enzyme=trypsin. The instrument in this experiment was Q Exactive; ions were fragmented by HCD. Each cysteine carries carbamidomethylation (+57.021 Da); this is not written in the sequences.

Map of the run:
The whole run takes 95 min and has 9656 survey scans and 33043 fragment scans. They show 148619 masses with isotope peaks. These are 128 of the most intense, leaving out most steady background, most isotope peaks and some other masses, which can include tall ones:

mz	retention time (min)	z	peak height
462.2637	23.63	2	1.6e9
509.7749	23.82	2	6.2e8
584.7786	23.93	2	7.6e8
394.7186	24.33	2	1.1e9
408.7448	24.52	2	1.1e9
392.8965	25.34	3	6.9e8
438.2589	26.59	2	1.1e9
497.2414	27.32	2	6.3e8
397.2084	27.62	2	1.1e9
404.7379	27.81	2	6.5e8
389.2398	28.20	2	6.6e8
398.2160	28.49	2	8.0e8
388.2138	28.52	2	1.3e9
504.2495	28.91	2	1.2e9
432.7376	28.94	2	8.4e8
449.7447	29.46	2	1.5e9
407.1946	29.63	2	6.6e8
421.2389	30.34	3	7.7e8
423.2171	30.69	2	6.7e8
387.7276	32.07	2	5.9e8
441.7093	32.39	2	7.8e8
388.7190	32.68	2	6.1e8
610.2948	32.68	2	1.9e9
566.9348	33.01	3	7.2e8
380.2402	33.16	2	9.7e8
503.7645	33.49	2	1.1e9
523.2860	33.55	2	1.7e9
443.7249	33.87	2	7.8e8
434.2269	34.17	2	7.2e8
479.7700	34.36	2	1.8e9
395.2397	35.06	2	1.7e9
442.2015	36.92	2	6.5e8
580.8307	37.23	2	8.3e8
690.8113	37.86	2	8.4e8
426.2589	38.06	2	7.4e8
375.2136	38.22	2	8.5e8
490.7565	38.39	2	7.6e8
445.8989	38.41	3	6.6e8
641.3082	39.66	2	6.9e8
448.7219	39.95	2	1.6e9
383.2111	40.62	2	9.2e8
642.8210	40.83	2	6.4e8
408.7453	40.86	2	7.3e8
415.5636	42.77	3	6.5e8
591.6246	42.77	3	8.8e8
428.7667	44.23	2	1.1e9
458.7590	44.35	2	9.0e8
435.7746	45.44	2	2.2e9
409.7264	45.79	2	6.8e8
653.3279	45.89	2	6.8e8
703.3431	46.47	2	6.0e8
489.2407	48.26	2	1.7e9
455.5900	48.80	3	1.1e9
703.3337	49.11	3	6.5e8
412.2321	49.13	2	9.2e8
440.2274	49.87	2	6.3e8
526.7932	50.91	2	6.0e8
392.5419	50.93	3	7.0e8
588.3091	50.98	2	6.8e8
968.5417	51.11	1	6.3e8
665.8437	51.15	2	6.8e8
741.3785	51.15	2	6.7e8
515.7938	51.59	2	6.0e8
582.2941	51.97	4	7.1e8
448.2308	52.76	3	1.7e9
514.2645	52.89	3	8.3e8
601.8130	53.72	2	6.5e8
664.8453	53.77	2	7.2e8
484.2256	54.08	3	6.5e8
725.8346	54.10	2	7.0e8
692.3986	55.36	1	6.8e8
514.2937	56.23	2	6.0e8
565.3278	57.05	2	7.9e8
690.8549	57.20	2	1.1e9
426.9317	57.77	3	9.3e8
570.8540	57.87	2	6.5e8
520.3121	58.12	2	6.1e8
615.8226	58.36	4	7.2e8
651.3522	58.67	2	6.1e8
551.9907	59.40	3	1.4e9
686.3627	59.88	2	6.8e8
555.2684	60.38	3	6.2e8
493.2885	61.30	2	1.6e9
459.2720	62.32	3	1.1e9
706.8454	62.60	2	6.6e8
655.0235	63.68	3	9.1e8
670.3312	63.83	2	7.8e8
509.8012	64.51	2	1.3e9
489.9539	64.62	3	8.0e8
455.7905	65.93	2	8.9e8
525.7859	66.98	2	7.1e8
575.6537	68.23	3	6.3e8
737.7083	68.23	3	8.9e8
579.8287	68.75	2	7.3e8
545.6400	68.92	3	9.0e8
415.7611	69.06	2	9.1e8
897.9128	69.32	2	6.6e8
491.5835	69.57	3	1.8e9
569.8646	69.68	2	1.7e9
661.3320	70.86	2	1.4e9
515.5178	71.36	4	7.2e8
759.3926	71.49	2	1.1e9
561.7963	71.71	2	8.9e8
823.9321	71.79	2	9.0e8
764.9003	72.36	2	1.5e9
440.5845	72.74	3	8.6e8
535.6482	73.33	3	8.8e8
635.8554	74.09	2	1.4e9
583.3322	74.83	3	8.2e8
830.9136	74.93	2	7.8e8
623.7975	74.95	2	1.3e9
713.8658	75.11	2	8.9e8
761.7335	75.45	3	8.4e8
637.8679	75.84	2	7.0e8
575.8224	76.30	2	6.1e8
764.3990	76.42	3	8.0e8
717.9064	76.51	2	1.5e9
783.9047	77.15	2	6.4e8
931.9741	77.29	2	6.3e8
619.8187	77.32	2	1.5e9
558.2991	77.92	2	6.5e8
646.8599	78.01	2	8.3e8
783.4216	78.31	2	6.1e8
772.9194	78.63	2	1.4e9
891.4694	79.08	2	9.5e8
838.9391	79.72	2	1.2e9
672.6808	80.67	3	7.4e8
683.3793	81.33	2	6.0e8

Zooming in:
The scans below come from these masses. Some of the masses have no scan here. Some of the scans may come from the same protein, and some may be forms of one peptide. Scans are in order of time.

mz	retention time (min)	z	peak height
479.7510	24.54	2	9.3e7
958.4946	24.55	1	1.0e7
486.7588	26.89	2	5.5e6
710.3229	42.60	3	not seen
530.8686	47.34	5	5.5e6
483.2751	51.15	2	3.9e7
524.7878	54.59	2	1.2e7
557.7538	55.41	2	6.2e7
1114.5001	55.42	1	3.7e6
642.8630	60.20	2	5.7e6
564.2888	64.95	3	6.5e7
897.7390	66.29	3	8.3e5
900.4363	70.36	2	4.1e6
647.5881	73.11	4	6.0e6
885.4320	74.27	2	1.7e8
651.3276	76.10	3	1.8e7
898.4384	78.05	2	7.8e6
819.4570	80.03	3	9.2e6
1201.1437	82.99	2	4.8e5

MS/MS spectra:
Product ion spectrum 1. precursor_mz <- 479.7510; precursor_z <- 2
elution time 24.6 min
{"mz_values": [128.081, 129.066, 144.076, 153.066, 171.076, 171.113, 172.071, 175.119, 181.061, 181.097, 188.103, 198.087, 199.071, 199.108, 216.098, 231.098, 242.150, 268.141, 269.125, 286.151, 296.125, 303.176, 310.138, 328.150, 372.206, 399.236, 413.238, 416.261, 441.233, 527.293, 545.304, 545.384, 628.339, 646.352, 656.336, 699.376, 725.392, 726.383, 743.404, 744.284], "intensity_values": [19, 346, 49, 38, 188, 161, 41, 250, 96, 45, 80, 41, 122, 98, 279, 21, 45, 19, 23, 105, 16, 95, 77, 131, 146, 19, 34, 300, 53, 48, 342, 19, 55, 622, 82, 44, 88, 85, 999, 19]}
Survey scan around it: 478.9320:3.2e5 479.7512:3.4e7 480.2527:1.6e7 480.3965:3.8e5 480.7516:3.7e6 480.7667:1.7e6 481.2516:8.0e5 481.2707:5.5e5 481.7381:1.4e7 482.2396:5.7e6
Interpreted peaks: y1 +R (175.119), y2 +Q (303.176), y3 +I (416.261), y4 +E (545.304), y5 +T (646.352), y6 +P (743.404), y6++ (372.206), b2 +TN (216.098), y2-NH3 (286.151), y3-NH3 (399.236), y4-H2O (527.293), y5-H2O (628.339), y6-H2O (725.392), y6-NH3 (726.383), b2-H2O (198.087), b2-NH3 (199.071), b3-NH3 (296.125), a2 (188.103), int. PT-CO (171.113), int. PT-H2O (181.097), int. PT (199.108), int. TE (231.098), int. IQ (242.150), int. PTE-H2O (310.138), int. PTE (328.150), int. PTEI (441.233)
Likeliest peptide: TNPTEIQR (secure)

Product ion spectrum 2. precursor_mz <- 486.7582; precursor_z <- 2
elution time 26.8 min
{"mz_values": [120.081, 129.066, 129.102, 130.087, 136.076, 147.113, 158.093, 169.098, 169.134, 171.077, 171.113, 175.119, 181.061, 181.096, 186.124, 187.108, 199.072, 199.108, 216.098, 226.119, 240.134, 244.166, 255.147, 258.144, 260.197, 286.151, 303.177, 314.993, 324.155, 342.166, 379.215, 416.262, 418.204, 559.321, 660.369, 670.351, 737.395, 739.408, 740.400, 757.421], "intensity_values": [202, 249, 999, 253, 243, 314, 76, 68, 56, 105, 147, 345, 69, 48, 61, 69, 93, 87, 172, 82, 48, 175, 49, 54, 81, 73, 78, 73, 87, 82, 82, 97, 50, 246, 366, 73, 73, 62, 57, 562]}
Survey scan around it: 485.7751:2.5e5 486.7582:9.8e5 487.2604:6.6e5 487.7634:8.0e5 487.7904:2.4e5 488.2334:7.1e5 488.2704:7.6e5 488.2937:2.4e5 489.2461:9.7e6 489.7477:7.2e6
Relative to scan 1, the neutral mass is about 14.01 Da heavier. The peaks in common include that scan's b2, y1, y2 and y3. Shifted by that mass, divided by the ion's charge: that scan's y4 to 559.321, y5 to 660.369, y6 to 757.421, y6++ to 379.215.
Interpreted peaks: y1 +R (175.119), y2 +Q (303.177), y3 +I (416.262), y4 +E(+14.02) (559.321), y5 +T (660.369), y6 +P (757.421), y6++ (379.215), b2 +TN (216.098), y1-NH3 (158.093), y2-NH3 (286.151), y6-H2O (739.408), y6-NH3 (740.400), b2-NH3 (199.072), int. PTE(+14.02)-H2O (324.155), int. PTE(+14.02) (342.166)
Likeliest peptide: TNPTE(+14.02)IQR (probable)

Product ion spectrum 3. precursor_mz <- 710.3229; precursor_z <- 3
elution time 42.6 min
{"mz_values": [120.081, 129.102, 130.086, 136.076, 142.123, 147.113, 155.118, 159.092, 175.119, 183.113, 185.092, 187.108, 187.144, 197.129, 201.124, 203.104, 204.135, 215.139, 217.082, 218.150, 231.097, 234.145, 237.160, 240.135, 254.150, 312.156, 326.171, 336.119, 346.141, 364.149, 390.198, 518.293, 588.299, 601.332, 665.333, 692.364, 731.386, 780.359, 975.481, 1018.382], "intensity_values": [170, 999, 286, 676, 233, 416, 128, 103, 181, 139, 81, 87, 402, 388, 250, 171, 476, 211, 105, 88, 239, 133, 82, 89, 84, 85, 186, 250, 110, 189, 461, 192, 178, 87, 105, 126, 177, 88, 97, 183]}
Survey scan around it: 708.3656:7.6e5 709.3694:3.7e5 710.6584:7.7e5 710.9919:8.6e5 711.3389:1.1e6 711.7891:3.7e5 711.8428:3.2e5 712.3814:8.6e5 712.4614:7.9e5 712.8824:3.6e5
Interpreted peaks: y1 +K (147.113), y2 +S (234.145), y1-H2O (129.102), y1-NH3 (130.086), b2-H2O (240.135), b3-H2O++ (185.092), immonium Y (136.076)
Likeliest peptide: KEEYEHSEVVEYVCNSK (uncertain)

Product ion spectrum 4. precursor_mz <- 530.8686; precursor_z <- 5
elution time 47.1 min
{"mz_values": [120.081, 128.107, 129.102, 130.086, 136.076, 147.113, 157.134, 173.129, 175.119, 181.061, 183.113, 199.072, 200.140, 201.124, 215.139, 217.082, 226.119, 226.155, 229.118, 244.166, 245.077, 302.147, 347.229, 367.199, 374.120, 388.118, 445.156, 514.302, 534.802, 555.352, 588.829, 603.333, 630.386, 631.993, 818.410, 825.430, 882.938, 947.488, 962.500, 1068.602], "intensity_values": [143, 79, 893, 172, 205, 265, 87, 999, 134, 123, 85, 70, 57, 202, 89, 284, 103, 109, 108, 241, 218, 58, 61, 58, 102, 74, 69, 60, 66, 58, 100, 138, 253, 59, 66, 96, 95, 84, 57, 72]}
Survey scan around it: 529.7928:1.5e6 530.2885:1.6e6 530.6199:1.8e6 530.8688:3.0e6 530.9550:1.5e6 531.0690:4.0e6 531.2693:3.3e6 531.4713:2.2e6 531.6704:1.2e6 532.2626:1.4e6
Interpreted peaks: y1 +K (147.113), y2 +P (244.166), y8 (1068.602), y8++ (534.802), y9++ +H (603.333), y13++ (818.410), y14++ +E (882.938), b2 +SL (201.124), y1-H2O (129.102), y1-NH3 (130.086), y2-H2O (226.155), b2-H2O (183.113), a2 (173.129), int. DEE (374.120), int. DEEA (445.156)
Likeliest peptide: SLDEEAIKEDDSIHWERPQKPK (probable)

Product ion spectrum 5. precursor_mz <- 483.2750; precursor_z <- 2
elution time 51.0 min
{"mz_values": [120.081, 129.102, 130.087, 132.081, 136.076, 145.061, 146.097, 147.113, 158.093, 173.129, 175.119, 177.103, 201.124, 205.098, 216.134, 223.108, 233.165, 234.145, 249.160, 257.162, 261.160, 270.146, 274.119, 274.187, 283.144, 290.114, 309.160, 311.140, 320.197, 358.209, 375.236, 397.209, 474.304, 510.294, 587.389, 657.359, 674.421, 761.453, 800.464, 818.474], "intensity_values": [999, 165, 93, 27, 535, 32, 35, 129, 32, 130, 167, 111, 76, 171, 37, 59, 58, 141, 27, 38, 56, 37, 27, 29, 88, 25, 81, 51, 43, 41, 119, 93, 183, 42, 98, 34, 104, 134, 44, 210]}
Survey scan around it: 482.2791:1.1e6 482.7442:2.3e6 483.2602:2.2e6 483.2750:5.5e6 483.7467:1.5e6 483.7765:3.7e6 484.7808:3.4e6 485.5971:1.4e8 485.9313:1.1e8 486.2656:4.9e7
Interpreted peaks: y1 +R (175.119), y2 +V (274.187), y3 +T (375.236), y4 +V (474.304), y5 +L (587.389), y6 +S (674.421), y7 +S (761.453), y8 +G (818.474), b2 +FG (205.098), y1-NH3 (158.093), y2-NH3 (257.162), y3-NH3 (358.209), y8-H2O (800.464), b3-H2O (274.119), a2 (177.103), int. GS (145.061), int. SL-CO (173.129), int. SL (201.124), immonium F (120.081)
Likeliest peptide: FGSSLVTVR (secure)

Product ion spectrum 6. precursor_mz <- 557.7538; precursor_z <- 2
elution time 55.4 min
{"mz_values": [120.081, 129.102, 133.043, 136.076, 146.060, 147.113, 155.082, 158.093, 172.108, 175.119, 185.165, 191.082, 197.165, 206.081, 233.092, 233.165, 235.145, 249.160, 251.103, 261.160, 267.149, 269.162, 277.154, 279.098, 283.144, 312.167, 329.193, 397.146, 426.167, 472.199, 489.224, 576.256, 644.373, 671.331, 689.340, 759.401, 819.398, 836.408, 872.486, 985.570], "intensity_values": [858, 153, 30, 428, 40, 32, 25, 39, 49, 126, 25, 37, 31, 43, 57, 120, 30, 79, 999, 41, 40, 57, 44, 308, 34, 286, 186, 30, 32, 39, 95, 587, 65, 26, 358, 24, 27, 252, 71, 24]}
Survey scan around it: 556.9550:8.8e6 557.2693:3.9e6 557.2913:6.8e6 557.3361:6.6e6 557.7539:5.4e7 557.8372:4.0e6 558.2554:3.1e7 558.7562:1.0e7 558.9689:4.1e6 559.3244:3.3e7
Interpreted peaks: y1 +R (175.119), y3 +PG (329.193), y4 +C (489.224), y5 +S (576.256), y6 +L (689.340), y7 +F (836.408), b2 +DY (279.098), b3 +F (426.167), y1-NH3 (158.093), y3-NH3 (312.167), y4-NH3 (472.199), y6-H2O (671.331), a2 (251.103), int. PG (155.082), int. FL-CO (233.165), int. FL (261.160), immonium F (120.081), immonium C(cam) (133.043), immonium Y (136.076)
Likeliest peptide: DYFLSCPGR (secure)
Probably co-isolated: KIIDLENIR, 2+, precursor 557.34. Ions: y5 (644.373), y6 (759.401), y7 (872.486), y8 (985.570)

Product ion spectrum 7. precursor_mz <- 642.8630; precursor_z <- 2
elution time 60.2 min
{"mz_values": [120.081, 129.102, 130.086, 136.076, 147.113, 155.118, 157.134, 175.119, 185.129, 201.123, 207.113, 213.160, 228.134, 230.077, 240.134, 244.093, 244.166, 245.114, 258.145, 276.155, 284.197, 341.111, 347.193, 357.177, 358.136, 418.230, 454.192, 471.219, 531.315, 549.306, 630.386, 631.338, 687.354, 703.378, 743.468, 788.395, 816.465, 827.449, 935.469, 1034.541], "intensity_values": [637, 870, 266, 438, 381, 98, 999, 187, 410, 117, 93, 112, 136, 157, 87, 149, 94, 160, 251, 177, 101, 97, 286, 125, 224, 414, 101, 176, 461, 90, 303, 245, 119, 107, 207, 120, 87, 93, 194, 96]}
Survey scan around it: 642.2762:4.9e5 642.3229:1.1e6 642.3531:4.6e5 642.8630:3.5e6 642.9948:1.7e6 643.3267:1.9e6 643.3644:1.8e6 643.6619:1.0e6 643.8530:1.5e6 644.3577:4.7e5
Interpreted peaks: y1 +K (147.113), y2 +E (276.155), y3 +A (347.193), y4 +A (418.230), y5 +L (531.315), y6 +V (630.386), y7 +L (743.468), b2 +AL (185.129), y1-H2O (129.102), y1-NH3 (130.086), y2-H2O (258.145), a2 (157.134), int. LV (213.160), int. LN (228.134), int. ND (230.077), int. DQ (244.093), int. VLA (284.197), int. DQL (357.177), int. NDQ (358.136), int. LNDQ (471.219)
Likeliest peptide: ALNDQLVLAAEK (secure)

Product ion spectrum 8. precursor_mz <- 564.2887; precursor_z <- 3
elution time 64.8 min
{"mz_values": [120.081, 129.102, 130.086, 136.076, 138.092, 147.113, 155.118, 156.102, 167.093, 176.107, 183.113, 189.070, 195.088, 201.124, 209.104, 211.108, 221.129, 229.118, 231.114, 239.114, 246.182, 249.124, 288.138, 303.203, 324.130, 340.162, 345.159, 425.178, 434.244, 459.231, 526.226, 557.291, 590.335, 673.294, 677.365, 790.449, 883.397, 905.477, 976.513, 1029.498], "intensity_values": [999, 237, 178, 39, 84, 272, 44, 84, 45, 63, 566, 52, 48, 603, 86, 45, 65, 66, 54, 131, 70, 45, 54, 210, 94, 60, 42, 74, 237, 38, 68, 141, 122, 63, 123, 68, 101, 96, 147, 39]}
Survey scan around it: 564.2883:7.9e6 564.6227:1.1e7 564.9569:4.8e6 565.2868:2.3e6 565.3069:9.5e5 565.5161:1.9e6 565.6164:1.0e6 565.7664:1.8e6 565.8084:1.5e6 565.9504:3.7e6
Interpreted peaks: y1 +K (147.113), y2 +V (246.182), y3 +G (303.203), y4 +M (434.244), y6 +GV (590.335), y7 +S (677.365), y8 +L (790.449), y9 +D (905.477), y10 +A (976.513), y11++ +H (557.291), b2 +EV (229.118), y1-H2O (129.102), y1-NH3 (130.086), b2-H2O (211.108), b8-H2O (883.397), a2 (201.124), int. MG (189.070), int. HA (209.104), int. FT-CO (221.129), int. FT-H2O (231.114), int. TH (239.114), int. FT (249.124), int. GVM (288.138), int. HAD (324.130), int. TTH (340.162), int. GVMG (345.159), int. THAD (425.178), immonium F (120.081)
Likeliest peptide: EVFTTHADLSGVMGVK (secure)

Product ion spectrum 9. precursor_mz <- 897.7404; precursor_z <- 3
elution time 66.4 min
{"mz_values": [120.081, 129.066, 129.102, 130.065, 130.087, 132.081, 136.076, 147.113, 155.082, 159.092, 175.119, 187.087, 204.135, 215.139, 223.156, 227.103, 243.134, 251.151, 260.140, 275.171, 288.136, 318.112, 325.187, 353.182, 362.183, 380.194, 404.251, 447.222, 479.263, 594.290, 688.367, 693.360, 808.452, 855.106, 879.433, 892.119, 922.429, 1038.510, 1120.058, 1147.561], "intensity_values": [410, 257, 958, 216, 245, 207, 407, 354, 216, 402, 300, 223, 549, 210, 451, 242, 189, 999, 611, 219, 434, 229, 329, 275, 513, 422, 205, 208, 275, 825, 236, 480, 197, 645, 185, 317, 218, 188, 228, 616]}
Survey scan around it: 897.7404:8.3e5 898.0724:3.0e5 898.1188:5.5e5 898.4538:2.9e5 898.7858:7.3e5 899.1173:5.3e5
Interpreted peaks: y1 +K (147.113), y2 +G (204.135), y4 +TV (404.251), y9 (922.429), b2 +TW (288.136), y1-H2O (129.102), y1-NH3 (130.087), a2 (260.140), immonium Y (136.076), immonium W (159.092)
Likeliest peptide: TWQDCNYKDALEAATGECTATVGK as its M+2 isotope (uncertain)

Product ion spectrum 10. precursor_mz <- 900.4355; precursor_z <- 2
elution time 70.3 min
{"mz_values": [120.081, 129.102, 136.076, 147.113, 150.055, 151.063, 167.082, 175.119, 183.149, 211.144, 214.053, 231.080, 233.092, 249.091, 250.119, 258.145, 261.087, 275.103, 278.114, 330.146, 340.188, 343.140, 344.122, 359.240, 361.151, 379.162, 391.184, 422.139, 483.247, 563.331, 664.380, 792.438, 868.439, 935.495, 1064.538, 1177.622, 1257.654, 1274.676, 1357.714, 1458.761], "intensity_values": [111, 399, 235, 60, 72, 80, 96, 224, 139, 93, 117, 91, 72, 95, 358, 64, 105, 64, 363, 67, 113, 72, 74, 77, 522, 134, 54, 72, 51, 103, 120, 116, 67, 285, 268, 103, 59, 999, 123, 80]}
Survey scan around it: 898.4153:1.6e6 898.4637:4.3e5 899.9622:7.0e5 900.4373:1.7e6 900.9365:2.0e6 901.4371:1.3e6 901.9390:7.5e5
Interpreted peaks: y1 +R (175.119), y3 +AI (359.240), y5 +GF (563.331), y6 +T (664.380), y7 +Q (792.438), y8 +E(+14.02) (935.495), y9 +E (1064.538), y10 +L (1177.622), y11 +P (1274.676), b2 +NY (278.114), b3 +T (379.162), y11-NH3 (1257.654), y12-CH4SO (1357.714), y13-CH4SO (1458.761), b2-NH3 (261.087), b3-H2O (361.151), a2 (250.119), prec-CH4SO++ (868.439), int. PL-CO (183.149), int. PL (211.144), int. TM(+15.99)-H2O (231.080), int. TM(+15.99) (249.091), int. PLE (340.188), int. PLEE(+14.02) (483.247), immonium F (120.081), immonium Y (136.076)
Likeliest peptide: NYTM(+15.99)PLEE(+14.02)QTGFAIR (probable)

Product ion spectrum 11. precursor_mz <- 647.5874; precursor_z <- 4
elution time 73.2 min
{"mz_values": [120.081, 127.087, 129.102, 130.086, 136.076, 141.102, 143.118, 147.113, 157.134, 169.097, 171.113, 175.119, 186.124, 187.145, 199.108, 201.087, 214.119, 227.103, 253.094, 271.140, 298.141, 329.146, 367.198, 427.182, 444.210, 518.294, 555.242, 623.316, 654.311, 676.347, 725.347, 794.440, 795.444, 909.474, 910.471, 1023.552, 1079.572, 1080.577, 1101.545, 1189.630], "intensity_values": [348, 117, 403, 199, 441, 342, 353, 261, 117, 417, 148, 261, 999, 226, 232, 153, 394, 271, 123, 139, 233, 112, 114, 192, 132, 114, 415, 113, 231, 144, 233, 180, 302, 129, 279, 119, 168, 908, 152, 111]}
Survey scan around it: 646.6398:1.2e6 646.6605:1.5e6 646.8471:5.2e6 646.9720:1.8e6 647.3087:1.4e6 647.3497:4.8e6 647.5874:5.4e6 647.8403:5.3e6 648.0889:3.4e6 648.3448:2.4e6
Interpreted peaks: y1 +K (147.113), y3 +GY (367.198), y5 +QQ (623.316), y9 (1101.545), y11++ +HI (676.347), b2 +PE (227.103), b3 +A (298.141), b4 +E (427.182), b5 +Q (555.242), b6 +V (654.311), b7 +A (725.347), y1-H2O (129.102), y1-NH3 (130.086), a2 (199.108), int. AEQ (329.146), immonium Y (136.076)
Likeliest peptide: PEAEQVALLAVDHINNHLQQGYK (secure)

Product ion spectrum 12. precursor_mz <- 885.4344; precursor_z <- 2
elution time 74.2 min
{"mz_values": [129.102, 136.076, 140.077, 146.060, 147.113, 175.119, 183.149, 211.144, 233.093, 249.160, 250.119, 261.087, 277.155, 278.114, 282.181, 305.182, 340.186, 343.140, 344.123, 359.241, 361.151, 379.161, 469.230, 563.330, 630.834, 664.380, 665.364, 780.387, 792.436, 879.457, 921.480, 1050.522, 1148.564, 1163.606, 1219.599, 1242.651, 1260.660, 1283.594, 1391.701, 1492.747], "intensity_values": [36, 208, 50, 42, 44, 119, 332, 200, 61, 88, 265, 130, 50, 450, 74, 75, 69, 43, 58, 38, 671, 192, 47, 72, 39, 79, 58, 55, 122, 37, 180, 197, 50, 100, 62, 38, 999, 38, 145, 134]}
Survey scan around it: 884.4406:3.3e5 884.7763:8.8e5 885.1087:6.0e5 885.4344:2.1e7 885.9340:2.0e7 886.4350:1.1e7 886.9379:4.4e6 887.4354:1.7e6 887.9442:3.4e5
Against scan 10, the neutral mass is about 30.00 Da lighter. Shared peaks include that scan's b2, b3, y1, y3, y5, y6 and y7.
Interpreted peaks: y1 +R (175.119), y3 +AI (359.241), y5 +GF (563.330), y6 +T (664.380), y7 +Q (792.436), y8 +E (921.480), y9 +E (1050.522), y10 +L (1163.606), y11 +P (1260.660), y11++ (630.834), y12 +M (1391.701), y13 +T (1492.747), b2 +NY (278.114), b3 +T (379.161), y11-H2O (1242.651), b2-NH3 (261.087), b3-H2O (361.151), a2 (250.119), int. PL-CO (183.149), int. PL (211.144), int. PLE (340.186), int. PLEE (469.230), immonium Y (136.076)
Likeliest peptide: NYTMPLEEQTGFAIR (secure)

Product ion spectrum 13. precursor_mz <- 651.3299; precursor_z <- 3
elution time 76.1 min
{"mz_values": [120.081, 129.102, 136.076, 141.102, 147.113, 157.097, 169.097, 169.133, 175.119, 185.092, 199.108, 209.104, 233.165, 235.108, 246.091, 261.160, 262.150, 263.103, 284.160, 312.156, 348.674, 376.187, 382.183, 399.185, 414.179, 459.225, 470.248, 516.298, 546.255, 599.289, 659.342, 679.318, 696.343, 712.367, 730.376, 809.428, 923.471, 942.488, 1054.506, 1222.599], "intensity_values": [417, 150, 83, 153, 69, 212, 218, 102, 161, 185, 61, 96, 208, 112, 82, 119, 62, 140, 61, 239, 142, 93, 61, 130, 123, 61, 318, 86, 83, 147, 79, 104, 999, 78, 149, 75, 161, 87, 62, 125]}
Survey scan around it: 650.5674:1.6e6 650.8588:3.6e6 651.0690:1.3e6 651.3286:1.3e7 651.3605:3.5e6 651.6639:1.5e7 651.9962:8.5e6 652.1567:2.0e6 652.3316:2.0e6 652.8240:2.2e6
Interpreted peaks: y1 +R (175.119), y2 +S (262.150), y4 +AH (470.248), y5 +E (599.289), y6 +P (696.343), y6++ (348.674), y7 +L (809.428), y8 +N (923.471), y9 +M (1054.506), y11 +PA (1222.599), b2 +SP (185.092), b3 +V (284.160), b4 +D (399.185), b5 +F (546.255), b6 +L (659.342), b7 +A (730.376), y3-NH3 (382.183), y6-NH3 (679.318), b7-H2O (712.367), a2 (157.097), int. AP-CO (141.102), int. AP (169.097), int. AH (209.104), int. FL-CO (233.165), int. DF-CO (235.108), int. MN (246.091), int. FL (261.160), int. DF (263.103), int. PVD (312.156), int. DFL (376.187), int. PAMN (414.179), int. PVDF (459.225), immonium F (120.081)
Likeliest peptide: SPVDFLAPAMNLPEAHSR (secure)

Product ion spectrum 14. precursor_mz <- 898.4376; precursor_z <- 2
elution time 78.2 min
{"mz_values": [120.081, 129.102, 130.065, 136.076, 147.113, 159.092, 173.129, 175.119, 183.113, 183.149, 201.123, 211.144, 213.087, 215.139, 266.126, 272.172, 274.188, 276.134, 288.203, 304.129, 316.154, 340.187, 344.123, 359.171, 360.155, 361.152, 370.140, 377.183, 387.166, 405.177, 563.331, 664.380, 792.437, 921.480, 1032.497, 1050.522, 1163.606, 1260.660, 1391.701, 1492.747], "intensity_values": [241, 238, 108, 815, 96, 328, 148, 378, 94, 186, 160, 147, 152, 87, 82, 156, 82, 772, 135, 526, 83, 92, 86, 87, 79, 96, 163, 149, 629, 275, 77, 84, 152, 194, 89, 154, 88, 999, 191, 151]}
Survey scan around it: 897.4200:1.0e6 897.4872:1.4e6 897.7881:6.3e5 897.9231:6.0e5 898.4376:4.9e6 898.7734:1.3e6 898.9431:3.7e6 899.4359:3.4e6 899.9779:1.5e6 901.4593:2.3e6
Relative to scan 12, the neutral mass is about 26.01 Da heavier. The peaks in common include that scan's y6, y7, y8, y9, y10, y11, y12 and y13. Shifted by that mass: that scan's b3 to 405.177.
Interpreted peaks: y1 +R (175.119), y2 +I (288.203), y5 +GFA (563.331), y6 +T (664.380), y7 +Q (792.437), y8 +E (921.480), y9 +E (1050.522), y10 +L (1163.606), y11 +P (1260.660), y12 +M (1391.701), y13 +T (1492.747), b2 +(+26.02)-NY (304.129), b3 +T (405.177), b3-H2O (387.166), a2 (276.134), a3 (377.183), int. PL-CO (183.149), int. PL (211.144), int. PLE (340.187), immonium F (120.081), immonium Y (136.076)
Likeliest peptide: (+26.02)-NYTMPLEEQTGFAIR (probable)

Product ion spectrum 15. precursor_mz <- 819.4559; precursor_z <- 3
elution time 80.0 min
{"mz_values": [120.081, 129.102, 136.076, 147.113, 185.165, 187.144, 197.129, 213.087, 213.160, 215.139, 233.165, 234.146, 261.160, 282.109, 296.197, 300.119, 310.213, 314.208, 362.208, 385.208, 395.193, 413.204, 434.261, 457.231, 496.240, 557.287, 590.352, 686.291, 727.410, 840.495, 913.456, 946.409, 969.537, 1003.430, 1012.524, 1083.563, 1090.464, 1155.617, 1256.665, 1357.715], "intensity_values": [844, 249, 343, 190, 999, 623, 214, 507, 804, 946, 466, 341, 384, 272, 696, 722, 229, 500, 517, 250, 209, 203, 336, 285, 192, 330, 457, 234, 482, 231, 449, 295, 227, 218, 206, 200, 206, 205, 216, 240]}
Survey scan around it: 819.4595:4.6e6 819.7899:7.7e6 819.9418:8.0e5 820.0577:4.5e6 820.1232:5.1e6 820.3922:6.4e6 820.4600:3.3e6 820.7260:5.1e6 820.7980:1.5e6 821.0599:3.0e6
Interpreted peaks: y1 +K (147.113), y2 +S (234.146), y4 +SL (434.261), y6 +GV (590.352), y7 +H (727.410), y8 +I (840.495), y9 +E (969.537), y10 +W (1155.617), y11 +T (1256.665), y12 +T (1357.715), b2 +VL (213.160), b3 +T (314.208), y1-H2O (129.102), b3-H2O (296.197), a2 (185.165), int. LT-CO (187.144), int. LT-H2O (197.129), int. PD (213.087), int. LT (215.139), int. LF-CO (233.165), int. LF (261.160), int. PDS-H2O (282.109), int. PDS (300.119), int. TLF (362.208), int. LPDS (413.204), immonium F (120.081)
Likeliest peptide: VLTLFLPDSLTTWEIHGVSLSK (secure)

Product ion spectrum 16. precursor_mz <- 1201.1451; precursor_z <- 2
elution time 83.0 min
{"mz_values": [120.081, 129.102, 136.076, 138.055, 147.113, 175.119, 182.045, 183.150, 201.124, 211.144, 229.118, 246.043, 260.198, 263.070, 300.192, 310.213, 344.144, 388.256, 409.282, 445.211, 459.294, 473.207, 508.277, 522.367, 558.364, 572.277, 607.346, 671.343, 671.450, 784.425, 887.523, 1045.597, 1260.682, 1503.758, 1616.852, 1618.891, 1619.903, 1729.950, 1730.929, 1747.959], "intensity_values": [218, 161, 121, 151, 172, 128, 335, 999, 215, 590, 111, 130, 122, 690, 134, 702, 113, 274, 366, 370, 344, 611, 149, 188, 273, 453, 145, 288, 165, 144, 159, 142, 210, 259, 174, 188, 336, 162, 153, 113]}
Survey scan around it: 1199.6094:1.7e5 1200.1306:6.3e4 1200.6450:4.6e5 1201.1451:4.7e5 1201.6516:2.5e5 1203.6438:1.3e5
Interpreted peaks: y1 +K (147.113), y7 (784.425), y1-H2O (129.102), immonium F (120.081)
Likeliest peptide: GLGEISAASEFKTQPVREPSAPK as its M+2 isotope (uncertain) or DSLDKLLQNNYGLASFKSFLK (outside chance)

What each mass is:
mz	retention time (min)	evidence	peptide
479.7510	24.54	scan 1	TNPTEIQR
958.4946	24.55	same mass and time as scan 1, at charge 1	TNPTEIQR
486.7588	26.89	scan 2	TNPTE(+14.02)IQR
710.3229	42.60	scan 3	KEEYEHSEVVEYVCNSK (uncertain)
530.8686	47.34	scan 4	SLDEEAIKEDDSIHWERPQKPK
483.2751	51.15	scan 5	FGSSLVTVR
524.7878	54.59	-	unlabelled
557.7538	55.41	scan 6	DYFLSCPGR
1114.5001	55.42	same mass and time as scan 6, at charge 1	DYFLSCPGR
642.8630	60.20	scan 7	ALNDQLVLAAEK
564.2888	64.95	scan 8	EVFTTHADLSGVMGVK
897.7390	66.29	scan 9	TWQDCNYKDALEAATGECTATVGK as its M+2 isotope (uncertain)
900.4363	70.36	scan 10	NYTM(+15.99)PLEE(+14.02)QTGFAIR
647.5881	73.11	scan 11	PEAEQVALLAVDHINNHLQQGYK
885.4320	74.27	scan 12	NYTMPLEEQTGFAIR
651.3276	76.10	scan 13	SPVDFLAPAMNLPEAHSR
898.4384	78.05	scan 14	(+26.02)-NYTMPLEEQTGFAIR
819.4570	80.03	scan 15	VLTLFLPDSLTTWEIHGVSLSK
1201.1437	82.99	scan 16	GLGEISAASEFKTQPVREPSAPK as its M+2 isotope (uncertain)